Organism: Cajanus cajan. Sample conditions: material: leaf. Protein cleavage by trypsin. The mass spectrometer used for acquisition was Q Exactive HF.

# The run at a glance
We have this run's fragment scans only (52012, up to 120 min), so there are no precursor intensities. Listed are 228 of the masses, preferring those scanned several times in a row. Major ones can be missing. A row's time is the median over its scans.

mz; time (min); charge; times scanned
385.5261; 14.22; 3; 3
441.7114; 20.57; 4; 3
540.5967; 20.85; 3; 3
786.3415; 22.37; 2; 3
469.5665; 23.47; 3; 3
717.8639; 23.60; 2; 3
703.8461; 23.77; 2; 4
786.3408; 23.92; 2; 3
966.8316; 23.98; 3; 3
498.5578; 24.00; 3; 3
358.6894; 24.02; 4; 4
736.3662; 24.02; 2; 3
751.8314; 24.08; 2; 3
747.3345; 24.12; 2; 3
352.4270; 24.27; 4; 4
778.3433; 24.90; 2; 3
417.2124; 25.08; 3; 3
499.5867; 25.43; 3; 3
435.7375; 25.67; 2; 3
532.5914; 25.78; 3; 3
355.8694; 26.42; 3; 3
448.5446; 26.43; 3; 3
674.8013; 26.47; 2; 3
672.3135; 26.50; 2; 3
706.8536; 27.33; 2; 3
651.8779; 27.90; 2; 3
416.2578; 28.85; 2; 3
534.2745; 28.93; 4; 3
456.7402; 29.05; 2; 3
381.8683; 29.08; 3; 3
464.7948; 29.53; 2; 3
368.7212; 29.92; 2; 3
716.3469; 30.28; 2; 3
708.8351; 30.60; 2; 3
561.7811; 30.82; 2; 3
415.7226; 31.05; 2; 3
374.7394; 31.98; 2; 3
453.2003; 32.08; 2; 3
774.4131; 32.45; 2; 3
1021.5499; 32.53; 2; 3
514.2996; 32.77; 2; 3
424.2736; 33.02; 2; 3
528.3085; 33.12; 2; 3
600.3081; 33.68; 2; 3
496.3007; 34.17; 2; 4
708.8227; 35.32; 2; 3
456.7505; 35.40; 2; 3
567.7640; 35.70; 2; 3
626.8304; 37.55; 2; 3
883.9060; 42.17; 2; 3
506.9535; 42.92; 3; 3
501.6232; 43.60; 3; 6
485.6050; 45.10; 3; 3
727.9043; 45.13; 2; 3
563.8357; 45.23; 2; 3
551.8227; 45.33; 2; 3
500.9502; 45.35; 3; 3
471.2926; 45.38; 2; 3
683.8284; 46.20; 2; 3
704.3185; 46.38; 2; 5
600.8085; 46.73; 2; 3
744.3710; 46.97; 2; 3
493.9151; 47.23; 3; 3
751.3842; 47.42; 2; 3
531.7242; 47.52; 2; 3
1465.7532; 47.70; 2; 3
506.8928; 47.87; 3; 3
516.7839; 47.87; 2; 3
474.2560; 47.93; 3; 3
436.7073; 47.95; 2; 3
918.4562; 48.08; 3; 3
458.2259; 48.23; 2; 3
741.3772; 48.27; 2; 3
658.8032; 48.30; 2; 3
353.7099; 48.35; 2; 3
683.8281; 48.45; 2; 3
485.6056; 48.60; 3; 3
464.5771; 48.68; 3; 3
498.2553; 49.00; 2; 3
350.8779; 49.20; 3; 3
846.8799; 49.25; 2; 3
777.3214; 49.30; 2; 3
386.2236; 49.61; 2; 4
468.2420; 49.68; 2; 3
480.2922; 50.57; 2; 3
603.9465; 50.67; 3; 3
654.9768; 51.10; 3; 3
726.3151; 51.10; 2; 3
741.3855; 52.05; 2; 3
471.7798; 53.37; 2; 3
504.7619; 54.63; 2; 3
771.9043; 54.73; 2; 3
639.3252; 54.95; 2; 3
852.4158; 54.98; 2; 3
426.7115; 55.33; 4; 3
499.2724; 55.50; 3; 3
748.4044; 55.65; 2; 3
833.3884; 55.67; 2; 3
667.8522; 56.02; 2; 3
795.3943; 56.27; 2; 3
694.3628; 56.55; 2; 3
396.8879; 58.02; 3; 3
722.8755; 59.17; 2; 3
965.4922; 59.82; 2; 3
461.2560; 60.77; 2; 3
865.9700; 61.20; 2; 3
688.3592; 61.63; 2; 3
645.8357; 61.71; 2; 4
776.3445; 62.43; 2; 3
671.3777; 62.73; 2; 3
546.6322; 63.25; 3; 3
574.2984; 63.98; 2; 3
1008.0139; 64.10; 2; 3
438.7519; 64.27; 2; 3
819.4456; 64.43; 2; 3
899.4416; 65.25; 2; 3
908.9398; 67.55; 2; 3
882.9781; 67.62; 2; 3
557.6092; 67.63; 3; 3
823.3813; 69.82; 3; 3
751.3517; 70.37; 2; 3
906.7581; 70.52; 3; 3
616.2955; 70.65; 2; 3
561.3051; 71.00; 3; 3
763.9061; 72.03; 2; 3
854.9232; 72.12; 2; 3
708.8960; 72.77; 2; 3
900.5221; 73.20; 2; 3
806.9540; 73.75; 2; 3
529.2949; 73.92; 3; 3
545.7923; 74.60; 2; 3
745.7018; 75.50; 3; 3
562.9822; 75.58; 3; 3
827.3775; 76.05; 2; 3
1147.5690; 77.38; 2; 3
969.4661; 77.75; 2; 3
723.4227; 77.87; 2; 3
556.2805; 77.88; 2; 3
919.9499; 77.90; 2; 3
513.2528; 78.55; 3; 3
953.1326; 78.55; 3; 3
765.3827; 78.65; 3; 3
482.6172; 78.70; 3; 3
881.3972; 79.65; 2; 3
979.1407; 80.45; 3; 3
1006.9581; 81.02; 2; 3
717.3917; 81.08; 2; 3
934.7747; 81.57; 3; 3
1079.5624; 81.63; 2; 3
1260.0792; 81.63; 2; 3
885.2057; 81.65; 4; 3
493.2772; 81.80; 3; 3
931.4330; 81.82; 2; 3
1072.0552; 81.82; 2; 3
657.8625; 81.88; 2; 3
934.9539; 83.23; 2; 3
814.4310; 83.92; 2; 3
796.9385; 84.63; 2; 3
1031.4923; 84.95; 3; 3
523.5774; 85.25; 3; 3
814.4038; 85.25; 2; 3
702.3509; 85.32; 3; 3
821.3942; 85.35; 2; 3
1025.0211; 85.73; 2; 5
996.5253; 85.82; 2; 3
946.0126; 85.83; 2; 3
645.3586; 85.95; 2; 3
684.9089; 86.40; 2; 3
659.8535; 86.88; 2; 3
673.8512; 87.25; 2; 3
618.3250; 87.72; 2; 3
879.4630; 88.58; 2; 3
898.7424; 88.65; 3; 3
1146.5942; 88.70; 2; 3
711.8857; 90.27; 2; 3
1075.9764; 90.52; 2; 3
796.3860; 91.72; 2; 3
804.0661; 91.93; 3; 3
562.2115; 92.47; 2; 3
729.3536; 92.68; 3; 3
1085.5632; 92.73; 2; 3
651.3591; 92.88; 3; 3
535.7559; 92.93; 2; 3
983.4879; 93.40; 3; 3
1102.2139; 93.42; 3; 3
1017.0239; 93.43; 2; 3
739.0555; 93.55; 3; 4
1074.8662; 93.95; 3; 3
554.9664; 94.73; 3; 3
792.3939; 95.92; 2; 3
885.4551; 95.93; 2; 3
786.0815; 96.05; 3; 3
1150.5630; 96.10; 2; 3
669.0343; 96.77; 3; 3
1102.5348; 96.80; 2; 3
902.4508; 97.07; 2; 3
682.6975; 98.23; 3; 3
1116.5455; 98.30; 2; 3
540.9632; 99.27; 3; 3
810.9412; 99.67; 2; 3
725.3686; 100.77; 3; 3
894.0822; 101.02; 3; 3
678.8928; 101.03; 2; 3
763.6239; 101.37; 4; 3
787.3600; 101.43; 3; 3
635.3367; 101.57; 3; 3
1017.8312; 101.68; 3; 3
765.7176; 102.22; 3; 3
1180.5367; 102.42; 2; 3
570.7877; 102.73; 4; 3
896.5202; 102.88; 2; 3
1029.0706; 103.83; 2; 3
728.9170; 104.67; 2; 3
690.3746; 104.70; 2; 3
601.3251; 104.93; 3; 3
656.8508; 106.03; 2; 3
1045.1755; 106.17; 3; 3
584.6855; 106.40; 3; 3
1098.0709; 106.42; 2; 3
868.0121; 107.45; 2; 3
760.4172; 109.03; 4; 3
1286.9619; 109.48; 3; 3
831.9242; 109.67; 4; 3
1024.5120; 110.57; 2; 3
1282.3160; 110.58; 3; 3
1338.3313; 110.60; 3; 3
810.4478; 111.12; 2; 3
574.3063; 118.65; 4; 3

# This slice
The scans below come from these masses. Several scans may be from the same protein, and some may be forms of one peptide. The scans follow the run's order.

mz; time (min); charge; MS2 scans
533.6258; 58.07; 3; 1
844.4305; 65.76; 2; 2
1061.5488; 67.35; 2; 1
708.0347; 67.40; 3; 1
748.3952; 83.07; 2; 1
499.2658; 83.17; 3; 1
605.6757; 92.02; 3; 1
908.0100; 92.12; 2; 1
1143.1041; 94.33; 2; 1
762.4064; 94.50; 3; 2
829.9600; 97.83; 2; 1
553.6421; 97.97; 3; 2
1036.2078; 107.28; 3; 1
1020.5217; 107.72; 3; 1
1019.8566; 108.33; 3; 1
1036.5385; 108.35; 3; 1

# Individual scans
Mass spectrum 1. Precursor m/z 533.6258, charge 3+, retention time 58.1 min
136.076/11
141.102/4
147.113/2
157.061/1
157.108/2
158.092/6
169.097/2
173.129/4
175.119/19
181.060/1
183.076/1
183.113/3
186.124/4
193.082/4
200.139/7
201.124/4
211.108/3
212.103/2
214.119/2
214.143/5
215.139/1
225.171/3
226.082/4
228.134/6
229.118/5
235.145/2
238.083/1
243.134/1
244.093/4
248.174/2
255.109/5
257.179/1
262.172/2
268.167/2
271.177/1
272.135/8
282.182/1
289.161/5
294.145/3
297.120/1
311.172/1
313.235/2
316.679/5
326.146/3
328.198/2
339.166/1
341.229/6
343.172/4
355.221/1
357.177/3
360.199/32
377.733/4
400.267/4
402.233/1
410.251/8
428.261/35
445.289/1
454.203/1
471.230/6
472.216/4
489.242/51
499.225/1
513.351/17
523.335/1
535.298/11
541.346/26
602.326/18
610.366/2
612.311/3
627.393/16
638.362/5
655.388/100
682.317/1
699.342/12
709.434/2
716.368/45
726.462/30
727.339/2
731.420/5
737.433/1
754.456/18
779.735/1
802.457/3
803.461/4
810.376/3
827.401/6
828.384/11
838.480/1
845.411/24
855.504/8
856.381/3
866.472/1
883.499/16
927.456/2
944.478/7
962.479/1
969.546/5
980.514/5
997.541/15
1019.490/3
Fragment matches: y(1)-H2O 157.108 | y(1)-NH3 158.092 | int(SI-CO) 173.129 | y(1) 175.119 | int(SI-H2O) 183.113 | int(NV-CO) 186.124 | int(IN-CO) 200.139 | int(SI) 201.124 | int(VE-H2O) 211.108 | int(NV) 214.119 | int(IE-CO) 215.139 | int(EN-H2O) 226.082 | int(IN) 228.134 | int(VE) 229.118 | int(IE) 243.134 | int(EN) 244.093 | b(5)-H2O++ 262.172 | b(5)++ 271.177 | y(2)-NH3 272.135 | y(2) 289.161 | a(3) 313.235 | b(6)++ 328.198 | int(ENI-H2O) 339.166 | b(3) 341.229 | y(3)-NH3 343.172 | int(ENI) 357.177 | y(3) 360.199 | b(7)++ 377.733 | a(4) 400.267 | b(4)-H2O 410.251 | b(4) 428.261 | y(4)-H2O 471.230 | y(4)-NH3 472.216 | y(4) 489.242 | a(5) 513.351 | b(5)-H2O 523.335 | b(5) 541.346 | y(5) 602.326 | a(6) 627.393 | b(6)-NH3 638.362 | b(6) 655.388 | y(6)-NH3 699.342 | y(6) 716.368 | a(7) 726.462 | b(7)-NH3 737.433 | b(7) 754.456 | y(7)-H2O 827.401 | y(7)-NH3 828.384 | y(7) 845.411 | a(8) 855.504 | b(8)-NH3 866.472 | b(8) 883.499 | y(8)-NH3 927.456 | y(8) 944.478 | a(9) 969.546 | b(9)-NH3 980.514 | b(9) 997.541
Possible identities:
1. RLASINVENIEANR | firm

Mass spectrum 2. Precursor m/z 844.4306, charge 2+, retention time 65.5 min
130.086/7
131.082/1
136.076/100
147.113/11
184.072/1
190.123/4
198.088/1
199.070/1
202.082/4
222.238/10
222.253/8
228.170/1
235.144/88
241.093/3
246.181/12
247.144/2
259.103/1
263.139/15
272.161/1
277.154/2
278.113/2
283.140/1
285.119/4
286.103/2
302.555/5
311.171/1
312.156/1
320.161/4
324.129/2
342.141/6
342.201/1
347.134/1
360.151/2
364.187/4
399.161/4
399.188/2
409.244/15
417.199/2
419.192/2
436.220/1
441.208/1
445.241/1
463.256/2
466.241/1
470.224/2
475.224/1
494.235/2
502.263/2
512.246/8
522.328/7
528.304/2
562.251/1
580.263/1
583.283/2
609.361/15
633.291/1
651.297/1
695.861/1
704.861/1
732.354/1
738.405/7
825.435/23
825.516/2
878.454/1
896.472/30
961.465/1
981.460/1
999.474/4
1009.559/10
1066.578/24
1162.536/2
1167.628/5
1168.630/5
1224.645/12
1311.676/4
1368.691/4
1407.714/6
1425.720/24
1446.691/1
Fragment matches: y(1)-NH3 130.086 | Imm-Y 136.076 | y(1) 147.113 | int(GGS-H2O) 184.072 | int(GGS) 202.082 | y(2)-H2O 228.170 | a(2) 235.144 | y(2) 246.181 | int(GGSG) 259.103 | b(2) 263.139 | int(TGL) 272.161 | int(LY) 277.154 | b(3) 320.161 | int(SLY) 364.187 | y(3) 409.244 | int(SESL) 417.199 | int(SLYV) 463.256 | y(4) 522.328 | y(5) 609.361 | y(6) 738.405 | y(7) 825.435 | y(8)-H2O 878.454 | y(8) 896.472 | y(9) 1009.559 | y(10) 1066.578 | y(11) 1167.628 | y(11) 13C 1168.630 | y(12) 1224.645 | y(13) 1311.676 | y(14) 1368.691 | y(15)-H2O 1407.714 | y(15) 1425.720
Possible identities:
1. YVGGSGTGLASESLYVK | firm

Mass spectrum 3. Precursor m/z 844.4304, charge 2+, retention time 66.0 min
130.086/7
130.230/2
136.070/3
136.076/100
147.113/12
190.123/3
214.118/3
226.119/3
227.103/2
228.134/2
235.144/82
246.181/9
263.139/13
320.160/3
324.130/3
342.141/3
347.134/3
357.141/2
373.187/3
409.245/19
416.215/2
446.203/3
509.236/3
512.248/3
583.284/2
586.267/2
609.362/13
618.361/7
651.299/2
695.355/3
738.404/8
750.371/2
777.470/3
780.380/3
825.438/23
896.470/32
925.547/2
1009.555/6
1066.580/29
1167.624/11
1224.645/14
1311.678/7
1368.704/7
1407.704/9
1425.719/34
The same precursor as scan 2. Recurring here: that scan's y(8), y(9), y(10), y(11), y(12), y(13), y(14) and y(15).
Fragment matches: y(1)-NH3 130.086 | Imm-Y 136.076 | y(1) 147.113 | int(VGG) 214.118 | a(2) 235.144 | y(2) 246.181 | b(2) 263.139 | b(3) 320.160 | y(3) 409.245 | b(5)-H2O 446.203 | y(5) 609.362 | y(6) 738.404 | y(7) 825.438 | y(8) 896.470 | y(9) 1009.555 | y(10) 1066.580 | y(11) 1167.624 | y(12) 1224.645 | y(13) 1311.678 | y(14) 1368.704 | y(15)-H2O 1407.704 | y(15) 1425.719
Possible identities:
1. YVGGSGTGLASESLYVK | firm

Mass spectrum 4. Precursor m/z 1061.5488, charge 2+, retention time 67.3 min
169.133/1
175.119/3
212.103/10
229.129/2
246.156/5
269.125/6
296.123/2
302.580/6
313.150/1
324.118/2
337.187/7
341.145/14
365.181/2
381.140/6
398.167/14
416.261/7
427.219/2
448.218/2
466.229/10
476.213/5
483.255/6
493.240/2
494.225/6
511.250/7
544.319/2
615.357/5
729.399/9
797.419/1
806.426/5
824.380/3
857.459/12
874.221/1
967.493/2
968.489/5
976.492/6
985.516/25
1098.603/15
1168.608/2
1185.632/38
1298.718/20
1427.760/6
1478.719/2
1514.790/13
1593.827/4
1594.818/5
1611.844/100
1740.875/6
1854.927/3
Fragment matches: y(1) 175.119 | int(PN) 212.103 | y(2)-NH3 229.129 | y(2) 246.156 | int(GPN) 269.125 | int(PNE) 341.145 | b(4)-NH3 365.181 | int(GPNE) 398.167 | y(4) 416.261 | int(PSEL) 427.219 | a(5) 483.255 | b(5)-H2O 493.240 | b(5)-NH3 494.225 | b(5) 511.250 | y(5) 544.319 | y(6) 615.357 | y(7) 729.399 | y(15)-H2O++ 797.419 | y(15)++ 806.426 | b(8) 824.380 | y(8) 857.459 | y(18)-H2O++ 967.493 | y(9)-NH3 968.489 | y(18)++ 976.492 | y(9) 985.516 | y(10) 1098.603 | y(11)-NH3 1168.608 | y(11) 1185.632 | y(12) 1298.718 | y(13) 1427.760 | y(14) 1514.790 | y(15)-H2O 1593.827 | y(15)-NH3 1594.818 | y(15) 1611.844 | y(16) 1740.875 | y(17) 1854.927
Possible identities:
1. IGPNEPSELSIQQNAQGLAR | firm

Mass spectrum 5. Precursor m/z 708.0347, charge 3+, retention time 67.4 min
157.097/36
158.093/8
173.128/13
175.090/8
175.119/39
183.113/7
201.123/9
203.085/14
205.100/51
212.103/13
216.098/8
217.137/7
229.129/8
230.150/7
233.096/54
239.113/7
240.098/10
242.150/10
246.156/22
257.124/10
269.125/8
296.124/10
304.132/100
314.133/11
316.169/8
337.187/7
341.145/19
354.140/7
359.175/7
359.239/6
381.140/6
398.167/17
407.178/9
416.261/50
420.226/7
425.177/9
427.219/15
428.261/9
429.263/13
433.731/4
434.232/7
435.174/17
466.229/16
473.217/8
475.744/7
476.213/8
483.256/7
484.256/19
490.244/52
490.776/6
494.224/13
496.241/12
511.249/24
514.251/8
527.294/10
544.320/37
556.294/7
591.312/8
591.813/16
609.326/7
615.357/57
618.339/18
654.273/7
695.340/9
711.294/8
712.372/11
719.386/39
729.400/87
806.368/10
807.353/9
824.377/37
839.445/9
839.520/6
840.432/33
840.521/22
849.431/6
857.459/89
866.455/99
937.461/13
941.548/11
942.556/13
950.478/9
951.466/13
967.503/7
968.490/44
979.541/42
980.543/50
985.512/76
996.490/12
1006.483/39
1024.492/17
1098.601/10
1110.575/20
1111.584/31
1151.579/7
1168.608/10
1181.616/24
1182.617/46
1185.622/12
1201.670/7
The same neutral mass as scan 4, at another charge and at about the same time. Recurring here: that scan's y(4), y(5), y(6), y(7), y(8), y(9), y(10) and y(11).
Fragment matches: y(1)-NH3 158.093 | y(1) 175.119 | y(2)-NH3 229.129 | int(GLA) 242.150 | y(2) 246.156 | int(AQG) 257.124 | int(GPN) 269.125 | int(EPS-H2O) 296.124 | int(EPS) 314.133 | int(PNE) 341.145 | y(3) 359.239 | int(GPNE) 398.167 | y(4) 416.261 | int(PSEL) 427.219 | a(5) 483.256 | b(5)-NH3 494.224 | b(5) 511.249 | int(PSELS) 514.251 | y(5)-NH3 527.294 | y(5) 544.320 | y(6) 615.357 | int(PNEPSE) 654.273 | b(7) 695.340 | y(7)-NH3 712.372 | y(7) 729.400 | b(8)-H2O 806.368 | b(8)-NH3 807.353 | b(8) 824.377 | y(8)-NH3 840.432 | y(8) 857.459 | b(9) 937.461 | y(9)-NH3 968.490 | y(9) 985.512 | y(19)-NH3++ 996.490 | b(10)-H2O 1006.483 | b(10) 1024.492 | y(10) 1098.601 | y(11)-NH3 1168.608 | y(11) 1185.622
Possible identities:
1. IGPNEPSELSIQQNAQGLAR | firm

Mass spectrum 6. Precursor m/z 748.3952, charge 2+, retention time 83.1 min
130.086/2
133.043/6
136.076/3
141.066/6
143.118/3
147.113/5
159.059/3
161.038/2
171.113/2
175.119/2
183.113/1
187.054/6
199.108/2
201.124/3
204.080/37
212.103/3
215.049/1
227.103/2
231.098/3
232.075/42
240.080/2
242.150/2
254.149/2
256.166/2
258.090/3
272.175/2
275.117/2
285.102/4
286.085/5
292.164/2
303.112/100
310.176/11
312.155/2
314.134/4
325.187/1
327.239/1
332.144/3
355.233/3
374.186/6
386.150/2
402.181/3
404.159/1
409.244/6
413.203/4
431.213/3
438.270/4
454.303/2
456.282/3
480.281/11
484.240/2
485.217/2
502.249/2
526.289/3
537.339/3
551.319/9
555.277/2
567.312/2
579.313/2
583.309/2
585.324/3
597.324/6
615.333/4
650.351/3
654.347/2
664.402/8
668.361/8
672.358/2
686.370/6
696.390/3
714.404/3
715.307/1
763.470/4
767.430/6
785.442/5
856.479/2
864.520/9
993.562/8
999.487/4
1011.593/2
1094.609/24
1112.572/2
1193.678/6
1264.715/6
Fragment matches: y(1)-NH3 130.086 | a(1) 133.043 | Imm-Y 136.076 | int(AV-CO) 143.118 | y(1) 147.113 | int(AV) 171.113 | int(VT-H2O) 183.113 | int(VT) 201.124 | a(2) 204.080 | int(TE) 231.098 | b(2) 232.075 | int(AAV) 242.150 | int(LAA) 256.166 | a(3) 275.117 | b(3)-H2O 285.102 | y(2)-H2O 292.164 | b(3) 303.112 | y(2) 310.176 | int(TET-H2O) 314.134 | int(TET) 332.144 | int(VLAA) 355.233 | a(4) 374.186 | b(4) 402.181 | y(3) 409.244 | int(VTET) 431.213 | y(4) 480.281 | b(5)-H2O 485.217 | y(5) 551.319 | y(6) 664.402 | b(7)-H2O 715.307 | y(7) 763.470 | y(8) 864.520 | y(9) 993.562 | y(10) 1094.609 | y(11) 1193.678 | y(12) 1264.715
Possible identities:
1. C(+57.02)AAVTETVLAAVYK | firm

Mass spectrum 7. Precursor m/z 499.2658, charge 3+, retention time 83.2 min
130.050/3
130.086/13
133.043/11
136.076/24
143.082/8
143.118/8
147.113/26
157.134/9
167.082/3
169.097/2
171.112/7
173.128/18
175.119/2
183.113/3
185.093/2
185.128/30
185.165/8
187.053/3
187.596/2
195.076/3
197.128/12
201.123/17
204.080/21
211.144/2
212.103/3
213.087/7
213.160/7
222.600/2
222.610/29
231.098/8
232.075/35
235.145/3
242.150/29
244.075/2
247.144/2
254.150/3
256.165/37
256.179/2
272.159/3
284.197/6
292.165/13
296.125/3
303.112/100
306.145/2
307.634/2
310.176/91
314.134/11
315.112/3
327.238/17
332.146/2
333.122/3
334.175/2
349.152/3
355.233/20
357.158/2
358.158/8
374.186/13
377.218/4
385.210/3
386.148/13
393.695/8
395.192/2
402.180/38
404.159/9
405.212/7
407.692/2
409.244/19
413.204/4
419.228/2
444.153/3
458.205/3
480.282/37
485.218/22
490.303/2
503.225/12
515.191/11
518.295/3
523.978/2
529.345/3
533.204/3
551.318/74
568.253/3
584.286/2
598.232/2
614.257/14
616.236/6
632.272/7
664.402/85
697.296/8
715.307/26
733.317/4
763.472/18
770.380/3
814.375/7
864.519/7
Same neutral mass as scan 6, in a different charge state and at about the same time. The peaks in common include that scan's y(1), y(2), y(3), y(4), y(5), y(6), y(7) and y(8).
Fragment matches: y(1)-NH3 130.086 | a(1) 133.043 | Imm-Y 136.076 | int(AA) 143.082 | int(AV-CO) 143.118 | y(1) 147.113 | int(LA-CO) 157.134 | int(AV) 171.112 | int(VT-CO) 173.128 | int(VT-H2O) 183.113 | int(LA) 185.128 | int(VL-CO) 185.165 | int(VT) 201.123 | a(2) 204.080 | int(TE-H2O) 213.087 | int(VL) 213.160 | int(TE) 231.098 | b(2) 232.075 | int(AAV) 242.150 | int(AVT-H2O) 254.150 | int(LAA) 256.165 | int(AVT) 272.159 | int(VLA) 284.197 | y(2)-H2O 292.165 | b(3) 303.112 | y(2) 310.176 | int(TET-H2O) 314.134 | int(TET) 332.146 | int(AVY) 334.175 | int(VLAA) 355.233 | a(4) 374.186 | b(4) 402.180 | int(AAVY) 405.212 | y(3) 409.244 | y(4) 480.282 | b(5)-H2O 485.218 | b(5) 503.225 | y(5) 551.318 | b(6)-H2O 614.257 | b(6) 632.272 | y(6) 664.402 | b(7)-H2O 715.307 | b(7) 733.317 | y(7) 763.472 | b(8)-H2O 814.375 | y(8) 864.519
Possible identities:
1. C(+57.02)AAVTETVLAAVYK | firm

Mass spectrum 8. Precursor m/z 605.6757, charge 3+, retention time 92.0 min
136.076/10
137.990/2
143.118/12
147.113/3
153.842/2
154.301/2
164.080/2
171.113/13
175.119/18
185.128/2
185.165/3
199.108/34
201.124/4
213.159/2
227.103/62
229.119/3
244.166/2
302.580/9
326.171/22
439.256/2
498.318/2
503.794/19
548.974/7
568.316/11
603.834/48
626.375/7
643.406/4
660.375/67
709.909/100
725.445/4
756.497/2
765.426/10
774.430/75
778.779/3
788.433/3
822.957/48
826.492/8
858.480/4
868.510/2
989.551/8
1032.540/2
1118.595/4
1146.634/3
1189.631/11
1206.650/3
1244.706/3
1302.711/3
Fragment matches: Imm-Y 136.076 | a(2) 143.118 | b(2) 171.113 | y(1) 175.119 | int(IA) 185.128 | int(VI-CO) 185.165 | int(PE-CO) 199.108 | int(TV) 201.124 | int(VI) 213.159 | int(PE) 227.103 | int(EV) 229.119 | int(PEV) 326.171 | int(PEVI) 439.256 | y(4)-NH3 498.318 | y(8)++ 503.794 | y(14)+++ 548.974 | y(9)++ 568.316 | y(10)++ 603.834 | y(5)-NH3 626.375 | y(5) 643.406 | y(11)++ 660.375 | y(12)++ 709.909 | y(6)-NH3 725.445 | y(13)-H2O++ 765.426 | y(13)++ 774.430 | y(14)++ 822.957 | y(7)-NH3 826.492 | y(15)++ 858.480 | y(8)-NH3 989.551 | y(9)-NH3 1118.595 | y(10)-NH3 1189.631 | y(10) 1206.650 | y(11)-NH3 1302.711
Possible identities:
1. VAPEVIAEYTVQALRR | firm

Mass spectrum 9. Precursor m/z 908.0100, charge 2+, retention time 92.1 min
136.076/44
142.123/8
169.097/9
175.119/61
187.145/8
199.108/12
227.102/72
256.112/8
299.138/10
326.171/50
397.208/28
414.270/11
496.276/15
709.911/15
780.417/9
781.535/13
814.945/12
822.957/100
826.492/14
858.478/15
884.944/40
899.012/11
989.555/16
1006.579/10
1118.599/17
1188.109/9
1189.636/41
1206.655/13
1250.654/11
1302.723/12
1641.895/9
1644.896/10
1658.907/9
The same neutral mass as scan 8, at another charge and at about the same time. Shared peaks include scan 8's y(1), y(10), y(12)++, y(14)++ and y(15)++.
Fragment matches: Imm-Y 136.076 | int(AP) 169.097 | y(1) 175.119 | int(PE-CO) 199.108 | int(PE) 227.102 | int(PEV) 326.171 | b(4) 397.208 | b(5) 496.276 | y(12)++ 709.911 | y(14)++ 822.957 | y(7)-NH3 826.492 | y(15)++ 858.478 | parent-H2O++ 899.012 | y(8)-NH3 989.555 | y(8) 1006.579 | y(9)-NH3 1118.599 | y(10)-NH3 1189.636 | y(10) 1206.655 | y(11)-NH3 1302.723 | y(14) 1644.896
Possible identities:
1. VAPEVIAEYTVQALRR | good

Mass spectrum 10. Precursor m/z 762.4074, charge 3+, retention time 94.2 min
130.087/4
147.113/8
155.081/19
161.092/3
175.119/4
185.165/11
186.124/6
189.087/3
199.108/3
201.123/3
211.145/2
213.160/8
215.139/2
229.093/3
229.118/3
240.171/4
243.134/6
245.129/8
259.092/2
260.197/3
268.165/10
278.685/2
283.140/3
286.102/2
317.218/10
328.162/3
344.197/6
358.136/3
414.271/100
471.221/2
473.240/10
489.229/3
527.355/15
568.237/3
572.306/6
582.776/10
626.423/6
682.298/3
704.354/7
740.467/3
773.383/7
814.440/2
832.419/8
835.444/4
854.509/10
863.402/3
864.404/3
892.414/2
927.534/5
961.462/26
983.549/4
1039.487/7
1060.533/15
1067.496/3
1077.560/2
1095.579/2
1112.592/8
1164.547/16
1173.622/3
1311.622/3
Fragment matches: y(1)-NH3 130.087 | y(1) 147.113 | int(PG) 155.081 | a(2) 161.092 | int(VL-CO) 185.165 | int(GK) 186.124 | b(2) 189.087 | int(VE-CO) 201.123 | int(IP) 211.145 | int(VL) 213.160 | int(LE-CO) 215.139 | int(NN) 229.093 | int(VE) 229.118 | int(LE) 243.134 | int(PF) 245.129 | int(EE) 259.092 | y(2) 260.197 | int(IPG) 268.165 | b(3)-H2O 286.102 | y(3) 317.218 | int(NNV) 328.162 | int(PFV) 344.197 | int(ENN) 358.136 | y(4) 414.271 | b(5)-H2O 471.221 | int(PFVE) 473.240 | b(5) 489.229 | y(5) 527.355 | int(PFVEV) 572.306 | y(6) 626.423 | y(7) 740.467 | b(14)++ 773.383 | b(8) 832.419 | y(8) 854.509 | b(9) 961.462 | y(9) 983.549 | b(10) 1060.533 | y(10)-NH3 1095.579 | y(10) 1112.592 | b(11) 1173.622
Possible identities:
1. TSDGKPFVEVLEENNVIPGIK | firm

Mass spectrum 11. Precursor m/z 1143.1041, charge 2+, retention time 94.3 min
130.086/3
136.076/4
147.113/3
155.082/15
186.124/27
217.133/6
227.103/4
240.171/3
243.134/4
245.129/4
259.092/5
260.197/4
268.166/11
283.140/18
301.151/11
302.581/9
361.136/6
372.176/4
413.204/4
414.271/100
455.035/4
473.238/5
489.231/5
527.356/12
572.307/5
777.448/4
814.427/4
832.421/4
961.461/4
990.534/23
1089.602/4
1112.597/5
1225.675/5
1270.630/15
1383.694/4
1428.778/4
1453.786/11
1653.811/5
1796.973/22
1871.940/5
Same neutral mass as scan 10, at another charge and at about the same time. Recurring here: scan 10's b(5), b(8), b(9), y(1), y(2), y(4), y(5) and y(10).
Fragment matches: y(1)-NH3 130.086 | y(1) 147.113 | int(PG) 155.082 | int(GK) 186.124 | int(PF-CO) 217.133 | int(LE) 243.134 | int(PF) 245.129 | int(EE) 259.092 | y(2) 260.197 | int(IPG) 268.166 | int(DGK) 301.151 | b(4) 361.136 | int(LEE) 372.176 | y(4) 414.271 | int(PFVE) 473.238 | b(5) 489.231 | y(5) 527.356 | int(PFVEV) 572.307 | b(8) 832.421 | b(9) 961.461 | y(10) 1112.597 | y(11) 1225.675 | y(13) 1453.786 | y(16) 1796.973 | b(17) 1871.940
Possible identities:
1. TSDGKPFVEVLEENNVIPGIK | firm

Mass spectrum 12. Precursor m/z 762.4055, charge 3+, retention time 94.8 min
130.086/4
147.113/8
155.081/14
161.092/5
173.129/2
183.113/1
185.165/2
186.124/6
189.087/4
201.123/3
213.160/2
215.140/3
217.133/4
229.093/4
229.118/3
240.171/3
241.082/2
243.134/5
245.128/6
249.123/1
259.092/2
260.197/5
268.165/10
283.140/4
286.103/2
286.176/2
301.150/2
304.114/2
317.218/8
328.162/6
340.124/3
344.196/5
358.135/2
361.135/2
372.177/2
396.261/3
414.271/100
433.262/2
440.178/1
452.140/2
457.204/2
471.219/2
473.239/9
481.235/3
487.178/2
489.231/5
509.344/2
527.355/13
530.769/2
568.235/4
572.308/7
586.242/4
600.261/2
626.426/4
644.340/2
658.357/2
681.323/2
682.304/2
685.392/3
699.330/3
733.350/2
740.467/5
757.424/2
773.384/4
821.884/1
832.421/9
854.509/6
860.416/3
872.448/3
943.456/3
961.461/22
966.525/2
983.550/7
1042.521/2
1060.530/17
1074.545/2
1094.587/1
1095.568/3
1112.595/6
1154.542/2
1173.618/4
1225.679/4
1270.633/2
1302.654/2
Same neutral mass as scan 11, at another charge and at about the same time. The peaks in common include that scan's b(8), b(9), y(1), y(2), y(4), y(5), y(10) and y(11).
Fragment matches: y(1)-NH3 130.086 | y(1) 147.113 | int(PG) 155.081 | a(2) 161.092 | int(VL-CO) 185.165 | int(GK) 186.124 | b(2) 189.087 | int(VE-CO) 201.123 | int(VL) 213.160 | int(LE-CO) 215.140 | int(PF-CO) 217.133 | int(NN) 229.093 | int(VE) 229.118 | int(EE-H2O) 241.082 | int(LE) 243.134 | int(PF) 245.128 | int(EE) 259.092 | y(2) 260.197 | int(IPG) 268.165 | b(3)-H2O 286.103 | int(DGK) 301.150 | b(3) 304.114 | y(3) 317.218 | int(NNV) 328.162 | int(ENN-H2O) 340.124 | int(PFV) 344.196 | int(ENN) 358.135 | b(4) 361.135 | int(LEE) 372.177 | y(4)-H2O 396.261 | y(4) 414.271 | int(ENNV) 457.204 | b(5)-H2O 471.219 | int(PFVE) 473.239 | b(9)++ 481.235 | int(EENN) 487.178 | b(5) 489.231 | y(5) 527.355 | b(10)++ 530.769 | int(PFVEV) 572.308 | y(6) 626.426 | int(PFVEVL) 685.392 | b(7) 733.350 | y(7) 740.467 | b(15)-NH3++ 821.884 | b(8) 832.421 | y(8) 854.509 | b(9)-H2O 943.456 | b(9) 961.461 | y(9)-NH3 966.525 | y(9) 983.550 | b(10)-H2O 1042.521 | b(10) 1060.530 | y(10)-H2O 1094.587 | y(10)-NH3 1095.568 | y(10) 1112.595 | b(11) 1173.618 | y(11) 1225.679 | b(12) 1302.654
Possible identities:
1. TSDGKPFVEVLEENNVIPGIK | firm

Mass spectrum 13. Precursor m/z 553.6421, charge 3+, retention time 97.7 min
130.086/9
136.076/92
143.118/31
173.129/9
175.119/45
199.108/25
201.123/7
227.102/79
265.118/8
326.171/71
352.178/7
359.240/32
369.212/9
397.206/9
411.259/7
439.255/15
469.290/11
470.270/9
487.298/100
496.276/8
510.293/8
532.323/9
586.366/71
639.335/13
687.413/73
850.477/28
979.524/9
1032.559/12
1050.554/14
Against scan 8, the neutral mass is about 156.10 Da lighter. Recurring here: scan 8's y(1). Moved by the same mass: scan 8's y(5) to 487.298 (y(4) here), y(10) to 1050.554 (y(9) here).
Fragment matches: Imm-Y 136.076 | a(2) 143.118 | int(TV-CO) 173.129 | y(1) 175.119 | int(PE-CO) 199.108 | int(TV) 201.123 | int(PE) 227.102 | int(YT) 265.118 | int(PEV) 326.171 | y(3) 359.240 | a(4) 369.212 | b(4) 397.206 | int(PEVI) 439.255 | y(4)-H2O 469.290 | y(4)-NH3 470.270 | y(4) 487.298 | b(5) 496.276 | int(PEVIA) 510.293 | y(5) 586.366 | int(PEVIAE) 639.335 | y(6) 687.413 | y(7) 850.477 | y(8) 979.524 | y(9) 1050.554
Possible identities:
1. VAPEVIAEYTVQALR | firm

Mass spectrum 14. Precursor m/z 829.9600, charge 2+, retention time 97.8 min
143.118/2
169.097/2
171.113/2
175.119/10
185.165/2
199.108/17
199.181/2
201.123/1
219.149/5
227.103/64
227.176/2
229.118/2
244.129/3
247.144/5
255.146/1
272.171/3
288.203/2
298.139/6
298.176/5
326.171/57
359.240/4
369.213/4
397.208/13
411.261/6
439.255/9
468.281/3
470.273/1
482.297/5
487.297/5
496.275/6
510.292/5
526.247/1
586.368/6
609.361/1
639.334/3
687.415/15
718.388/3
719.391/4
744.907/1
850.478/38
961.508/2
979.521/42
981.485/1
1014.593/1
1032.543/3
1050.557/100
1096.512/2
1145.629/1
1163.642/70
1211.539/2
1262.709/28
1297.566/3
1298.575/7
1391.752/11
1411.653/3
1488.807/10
The same neutral mass as scan 13, at another charge and at about the same time. The peaks in common include scan 13's y(1), y(3), y(4), y(5), y(6), y(7), y(8) and y(9).
Fragment matches: a(2) 143.118 | int(AP) 169.097 | b(2) 171.113 | y(1) 175.119 | int(PE-CO) 199.108 | int(TV) 201.123 | int(PE) 227.103 | int(EV) 229.118 | y(2) 288.203 | int(APE) 298.139 | int(PEV) 326.171 | y(3) 359.240 | a(4) 369.213 | b(4) 397.208 | int(PEVI) 439.255 | a(5) 468.281 | y(4)-NH3 470.273 | y(4) 487.297 | b(5) 496.275 | int(PEVIA) 510.292 | y(5) 586.368 | b(6) 609.361 | int(PEVIAE) 639.334 | y(6) 687.415 | y(13)++ 744.907 | y(7) 850.478 | y(8)-H2O 961.508 | y(8) 979.521 | y(9)-H2O 1032.543 | y(9) 1050.557 | y(10)-H2O 1145.629 | y(10) 1163.642 | y(11) 1262.709 | y(12) 1391.752 | y(13) 1488.807
Possible identities:
1. VAPEVIAEYTVQALR | firm

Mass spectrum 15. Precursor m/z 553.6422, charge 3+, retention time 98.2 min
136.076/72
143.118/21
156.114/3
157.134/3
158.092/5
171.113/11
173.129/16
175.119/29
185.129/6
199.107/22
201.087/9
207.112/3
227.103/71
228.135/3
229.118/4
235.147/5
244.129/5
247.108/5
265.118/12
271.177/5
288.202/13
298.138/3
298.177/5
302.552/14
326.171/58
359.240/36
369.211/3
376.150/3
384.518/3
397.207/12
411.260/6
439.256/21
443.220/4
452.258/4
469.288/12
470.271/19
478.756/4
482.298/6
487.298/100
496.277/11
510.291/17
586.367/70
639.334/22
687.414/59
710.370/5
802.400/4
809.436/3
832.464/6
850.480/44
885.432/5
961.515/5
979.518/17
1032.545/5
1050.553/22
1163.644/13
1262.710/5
Same precursor as scan 13. The peaks in common include scan 13's y(1), y(3), y(4), y(5), y(6), y(7), y(8) and y(9).
Fragment matches: Imm-Y 136.076 | a(2) 143.118 | int(IA-CO) 157.134 | y(1)-NH3 158.092 | b(2) 171.113 | y(1) 175.119 | int(IA) 185.129 | int(PE-CO) 199.107 | int(AE) 201.087 | int(PE) 227.103 | int(VQ) 228.135 | int(EV) 229.118 | int(YT-H2O) 247.108 | int(YT) 265.118 | y(2)-NH3 271.177 | y(2) 288.202 | int(APE) 298.138 | int(PEV) 326.171 | y(3) 359.240 | a(4) 369.211 | b(4) 397.207 | int(PEVI) 439.256 | y(4)-H2O 469.288 | y(4)-NH3 470.271 | y(4) 487.298 | b(5) 496.277 | int(PEVIA) 510.291 | y(5) 586.367 | int(PEVIAE) 639.334 | y(6) 687.414 | b(8) 809.436 | y(7)-H2O 832.464 | y(7) 850.480 | y(8)-H2O 961.515 | y(8) 979.518 | y(9)-H2O 1032.545 | y(9) 1050.553 | y(10) 1163.644 | y(11) 1262.710
Possible identities:
1. VAPEVIAEYTVQALR | firm

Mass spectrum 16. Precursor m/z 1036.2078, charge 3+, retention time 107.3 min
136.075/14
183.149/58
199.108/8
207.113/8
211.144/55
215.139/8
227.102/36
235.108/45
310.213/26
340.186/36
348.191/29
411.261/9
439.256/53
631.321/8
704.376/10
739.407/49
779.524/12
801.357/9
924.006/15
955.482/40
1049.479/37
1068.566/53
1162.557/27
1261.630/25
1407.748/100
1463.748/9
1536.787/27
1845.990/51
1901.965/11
Fragment matches: Imm-Y 136.075 | int(PI-CO) 183.149 | int(EP-CO) 199.108 | a(2) 207.113 | int(PI) 211.144 | int(LT) 215.139 | int(EP) 227.102 | b(2) 235.108 | int(LVP) 310.213 | int(PEI) 340.186 | b(3) 348.191 | int(PIVE) 439.256 | y(13)++ 704.376 | y(7) 739.407 | y(9) 955.482 | b(9) 1049.479 | y(10) 1068.566 | b(10) 1162.557 | b(11) 1261.630 | y(13) 1407.748 | y(14) 1536.787 | y(17) 1845.990
Possible identities:
1. YAIIC(+57.02)QENGLVPIVEPEILTDGAHDIVK | good

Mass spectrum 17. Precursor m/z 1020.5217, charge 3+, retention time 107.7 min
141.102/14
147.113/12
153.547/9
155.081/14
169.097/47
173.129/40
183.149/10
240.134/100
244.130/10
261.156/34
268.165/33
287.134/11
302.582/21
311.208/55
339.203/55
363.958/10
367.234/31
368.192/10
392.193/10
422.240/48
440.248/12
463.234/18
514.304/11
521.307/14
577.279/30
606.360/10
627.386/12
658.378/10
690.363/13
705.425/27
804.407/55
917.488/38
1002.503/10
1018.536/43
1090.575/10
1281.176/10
Fragment matches: int(PA-CO) 141.102 | y(1) 147.113 | int(PG) 155.081 | int(PA) 169.097 | a(2) 173.129 | int(PAA) 240.134 | y(2)-NH3 244.130 | y(2) 261.156 | int(VPA) 268.165 | int(VPAA) 339.203 | int(VPGI) 367.234 | y(3) 392.193 | b(5)-H2O 422.240 | b(5) 440.248 | y(4) 463.234 | int(PGIVF) 514.304 | b(6)-H2O 521.307 | y(5) 577.279 | int(PGIVFL) 627.386 | y(6) 690.363 | y(7) 804.407 | y(8) 917.488 | y(9) 1018.536
Possible identities:
1. TVPAAVPGIVFLSGGQSEEEATLNLNAMNK isolated at M+2 | tentative
2. TVPAAVPGIVFLSGGQ(+0.98)SEEEATLNLNAMNK isolated at M+1 | speculative
The 1 Da shift has two readings: isotope or deamidation.

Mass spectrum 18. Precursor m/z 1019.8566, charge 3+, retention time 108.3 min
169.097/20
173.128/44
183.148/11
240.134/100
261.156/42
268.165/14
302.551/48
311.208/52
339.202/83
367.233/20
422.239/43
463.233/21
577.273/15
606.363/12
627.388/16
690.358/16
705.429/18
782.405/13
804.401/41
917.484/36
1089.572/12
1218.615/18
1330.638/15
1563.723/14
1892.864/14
Fragment matches: int(PA) 169.097 | a(2) 173.128 | int(PAA) 240.134 | y(2) 261.156 | int(VPA) 268.165 | int(VPAA) 339.202 | int(VPGI) 367.233 | b(5)-H2O 422.239 | y(4) 463.233 | y(5) 577.273 | int(PGIVFL) 627.388 | y(6) 690.358 | y(7) 804.401 | y(8) 917.484 | y(10) 1089.572 | y(11) 1218.615 | y(12)-NH3 1330.638 | y(14) 1563.723 | y(18) 1892.864
Possible identities:
1. TVPAAVPGIVFLSGGQSEEEATLNLNAMNK | good

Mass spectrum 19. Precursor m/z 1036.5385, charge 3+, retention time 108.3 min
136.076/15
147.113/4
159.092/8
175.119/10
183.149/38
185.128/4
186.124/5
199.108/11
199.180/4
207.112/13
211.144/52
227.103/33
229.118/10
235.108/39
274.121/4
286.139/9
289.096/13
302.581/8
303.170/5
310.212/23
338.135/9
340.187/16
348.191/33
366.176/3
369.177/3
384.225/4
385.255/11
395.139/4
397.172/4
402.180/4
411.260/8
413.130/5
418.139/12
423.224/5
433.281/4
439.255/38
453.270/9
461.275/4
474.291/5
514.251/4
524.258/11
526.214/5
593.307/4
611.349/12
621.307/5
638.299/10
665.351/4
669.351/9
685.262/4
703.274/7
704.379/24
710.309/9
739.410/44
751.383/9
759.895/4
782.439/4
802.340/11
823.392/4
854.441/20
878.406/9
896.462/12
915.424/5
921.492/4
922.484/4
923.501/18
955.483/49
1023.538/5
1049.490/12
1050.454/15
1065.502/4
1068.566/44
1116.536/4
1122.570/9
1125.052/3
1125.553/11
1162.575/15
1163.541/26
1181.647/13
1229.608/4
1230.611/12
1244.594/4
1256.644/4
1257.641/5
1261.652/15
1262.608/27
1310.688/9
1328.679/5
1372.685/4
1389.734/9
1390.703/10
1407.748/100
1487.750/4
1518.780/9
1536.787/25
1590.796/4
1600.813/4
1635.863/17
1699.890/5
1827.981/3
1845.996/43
Compared with scan 16, this peptide measures about 0.99 Da heavier. Recurring here: that scan's b(3), y(7), y(9), y(10), y(13), y(13)++, y(14) and y(17). Shifted by that mass: that scan's b(9) to 1050.454, b(10) to 1163.541, b(11) to 1262.608.
Fragment matches: Imm-Y 136.076 | y(1) 147.113 | int(PI-CO) 183.149 | int(AI) 185.128 | int(EP-CO) 199.108 | a(2) 207.112 | int(PI) 211.144 | int(EP) 227.103 | int(VE) 229.118 | b(2) 235.108 | int(IC(+57.02)) 274.121 | int(N(+0.98)GL) 286.139 | int(C(+57.02)Q) 289.096 | int(LVP) 310.212 | int(PEI) 340.187 | b(3) 348.191 | int(HDI) 366.176 | int(IC(+57.02)Q) 402.180 | int(C(+57.02)QE) 418.139 | a(4) 433.281 | int(PIVE) 439.255 | int(PEIL) 453.270 | b(4) 461.275 | y(4) 474.291 | a(5) 593.307 | y(5) 611.349 | b(5) 621.307 | int(PIVEPE) 665.351 | y(13)++ 704.379 | y(7) 739.410 | y(14)-H2O++ 759.895 | y(8) 854.441 | b(7) 878.406 | y(17)++ 923.501 | y(9) 955.483 | b(9) 1050.454 | y(10) 1068.566 | b(10) 1163.541 | y(11) 1181.647 | b(11)-H2O 1244.594 | b(11) 1262.608 | y(12) 1310.688 | y(13)-H2O 1389.734 | y(13) 1407.748 | y(14)-H2O 1518.780 | y(14) 1536.787 | y(15) 1635.863 | y(17)-H2O 1827.981 | y(17) 1845.996
Possible identities:
1. YAIIC(+57.02)QEN(+0.98)GLVPIVEPEILTDGAHDIVK | good

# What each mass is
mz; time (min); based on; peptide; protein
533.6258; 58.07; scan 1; RLASINVENIEANR; Fructose-bisphosphate aldolase (A0A151U2K0)
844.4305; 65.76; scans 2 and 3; YVGGSGTGLASESLYVK; Fructose-bisphosphate aldolase (A0A151U2K0)
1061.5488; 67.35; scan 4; IGPNEPSELSIQQNAQGLAR; Fructose-bisphosphate aldolase (A0A151U2K0)
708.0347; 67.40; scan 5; IGPNEPSELSIQQNAQGLAR; Fructose-bisphosphate aldolase (A0A151U2K0)
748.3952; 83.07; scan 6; C(+57.02)AAVTETVLAAVYK; Fructose-bisphosphate aldolase (A0A151U2K0)
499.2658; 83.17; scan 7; C(+57.02)AAVTETVLAAVYK; Fructose-bisphosphate aldolase (A0A151U2K0)
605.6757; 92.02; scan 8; VAPEVIAEYTVQALRR; Fructose-bisphosphate aldolase (A0A151U2K0)
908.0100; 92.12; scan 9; VAPEVIAEYTVQALRR; Fructose-bisphosphate aldolase (A0A151U2K0)
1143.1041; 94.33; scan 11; TSDGKPFVEVLEENNVIPGIK; Fructose-bisphosphate aldolase (A0A151U2K0)
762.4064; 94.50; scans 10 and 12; TSDGKPFVEVLEENNVIPGIK; Fructose-bisphosphate aldolase (A0A151U2K0)
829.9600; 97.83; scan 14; VAPEVIAEYTVQALR; Fructose-bisphosphate aldolase (A0A151U2K0)
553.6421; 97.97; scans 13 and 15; VAPEVIAEYTVQALR; Fructose-bisphosphate aldolase (A0A151U2K0)
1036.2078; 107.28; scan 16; YAIIC(+57.02)QENGLVPIVEPEILTDGAHDIVK; Fructose-bisphosphate aldolase (A0A151U2K0)
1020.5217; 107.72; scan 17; TVPAAVPGIVFLSGGQSEEEATLNLNAMNK isolated at M+2 (uncertain); Fructose-bisphosphate aldolase (A0A151U2K0)
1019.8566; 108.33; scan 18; TVPAAVPGIVFLSGGQSEEEATLNLNAMNK; Fructose-bisphosphate aldolase (A0A151U2K0)
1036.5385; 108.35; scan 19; YAIIC(+57.02)QEN(+0.98)GLVPIVEPEILTDGAHDIVK; Fructose-bisphosphate aldolase (A0A151U2K0)

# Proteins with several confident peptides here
- Scans 1, 2, 3, 4, 5, 6, 7, 8, 9, 10, 11, 12, 13, 14, 15, 16, 17, 18 and 19: 9 peptides of Fructose-bisphosphate aldolase (KK1_006127, A0A151U2K0). These scans cover residues 39-52, 83-103, 149-210, 238-283 and 337-353 of its 357 residues.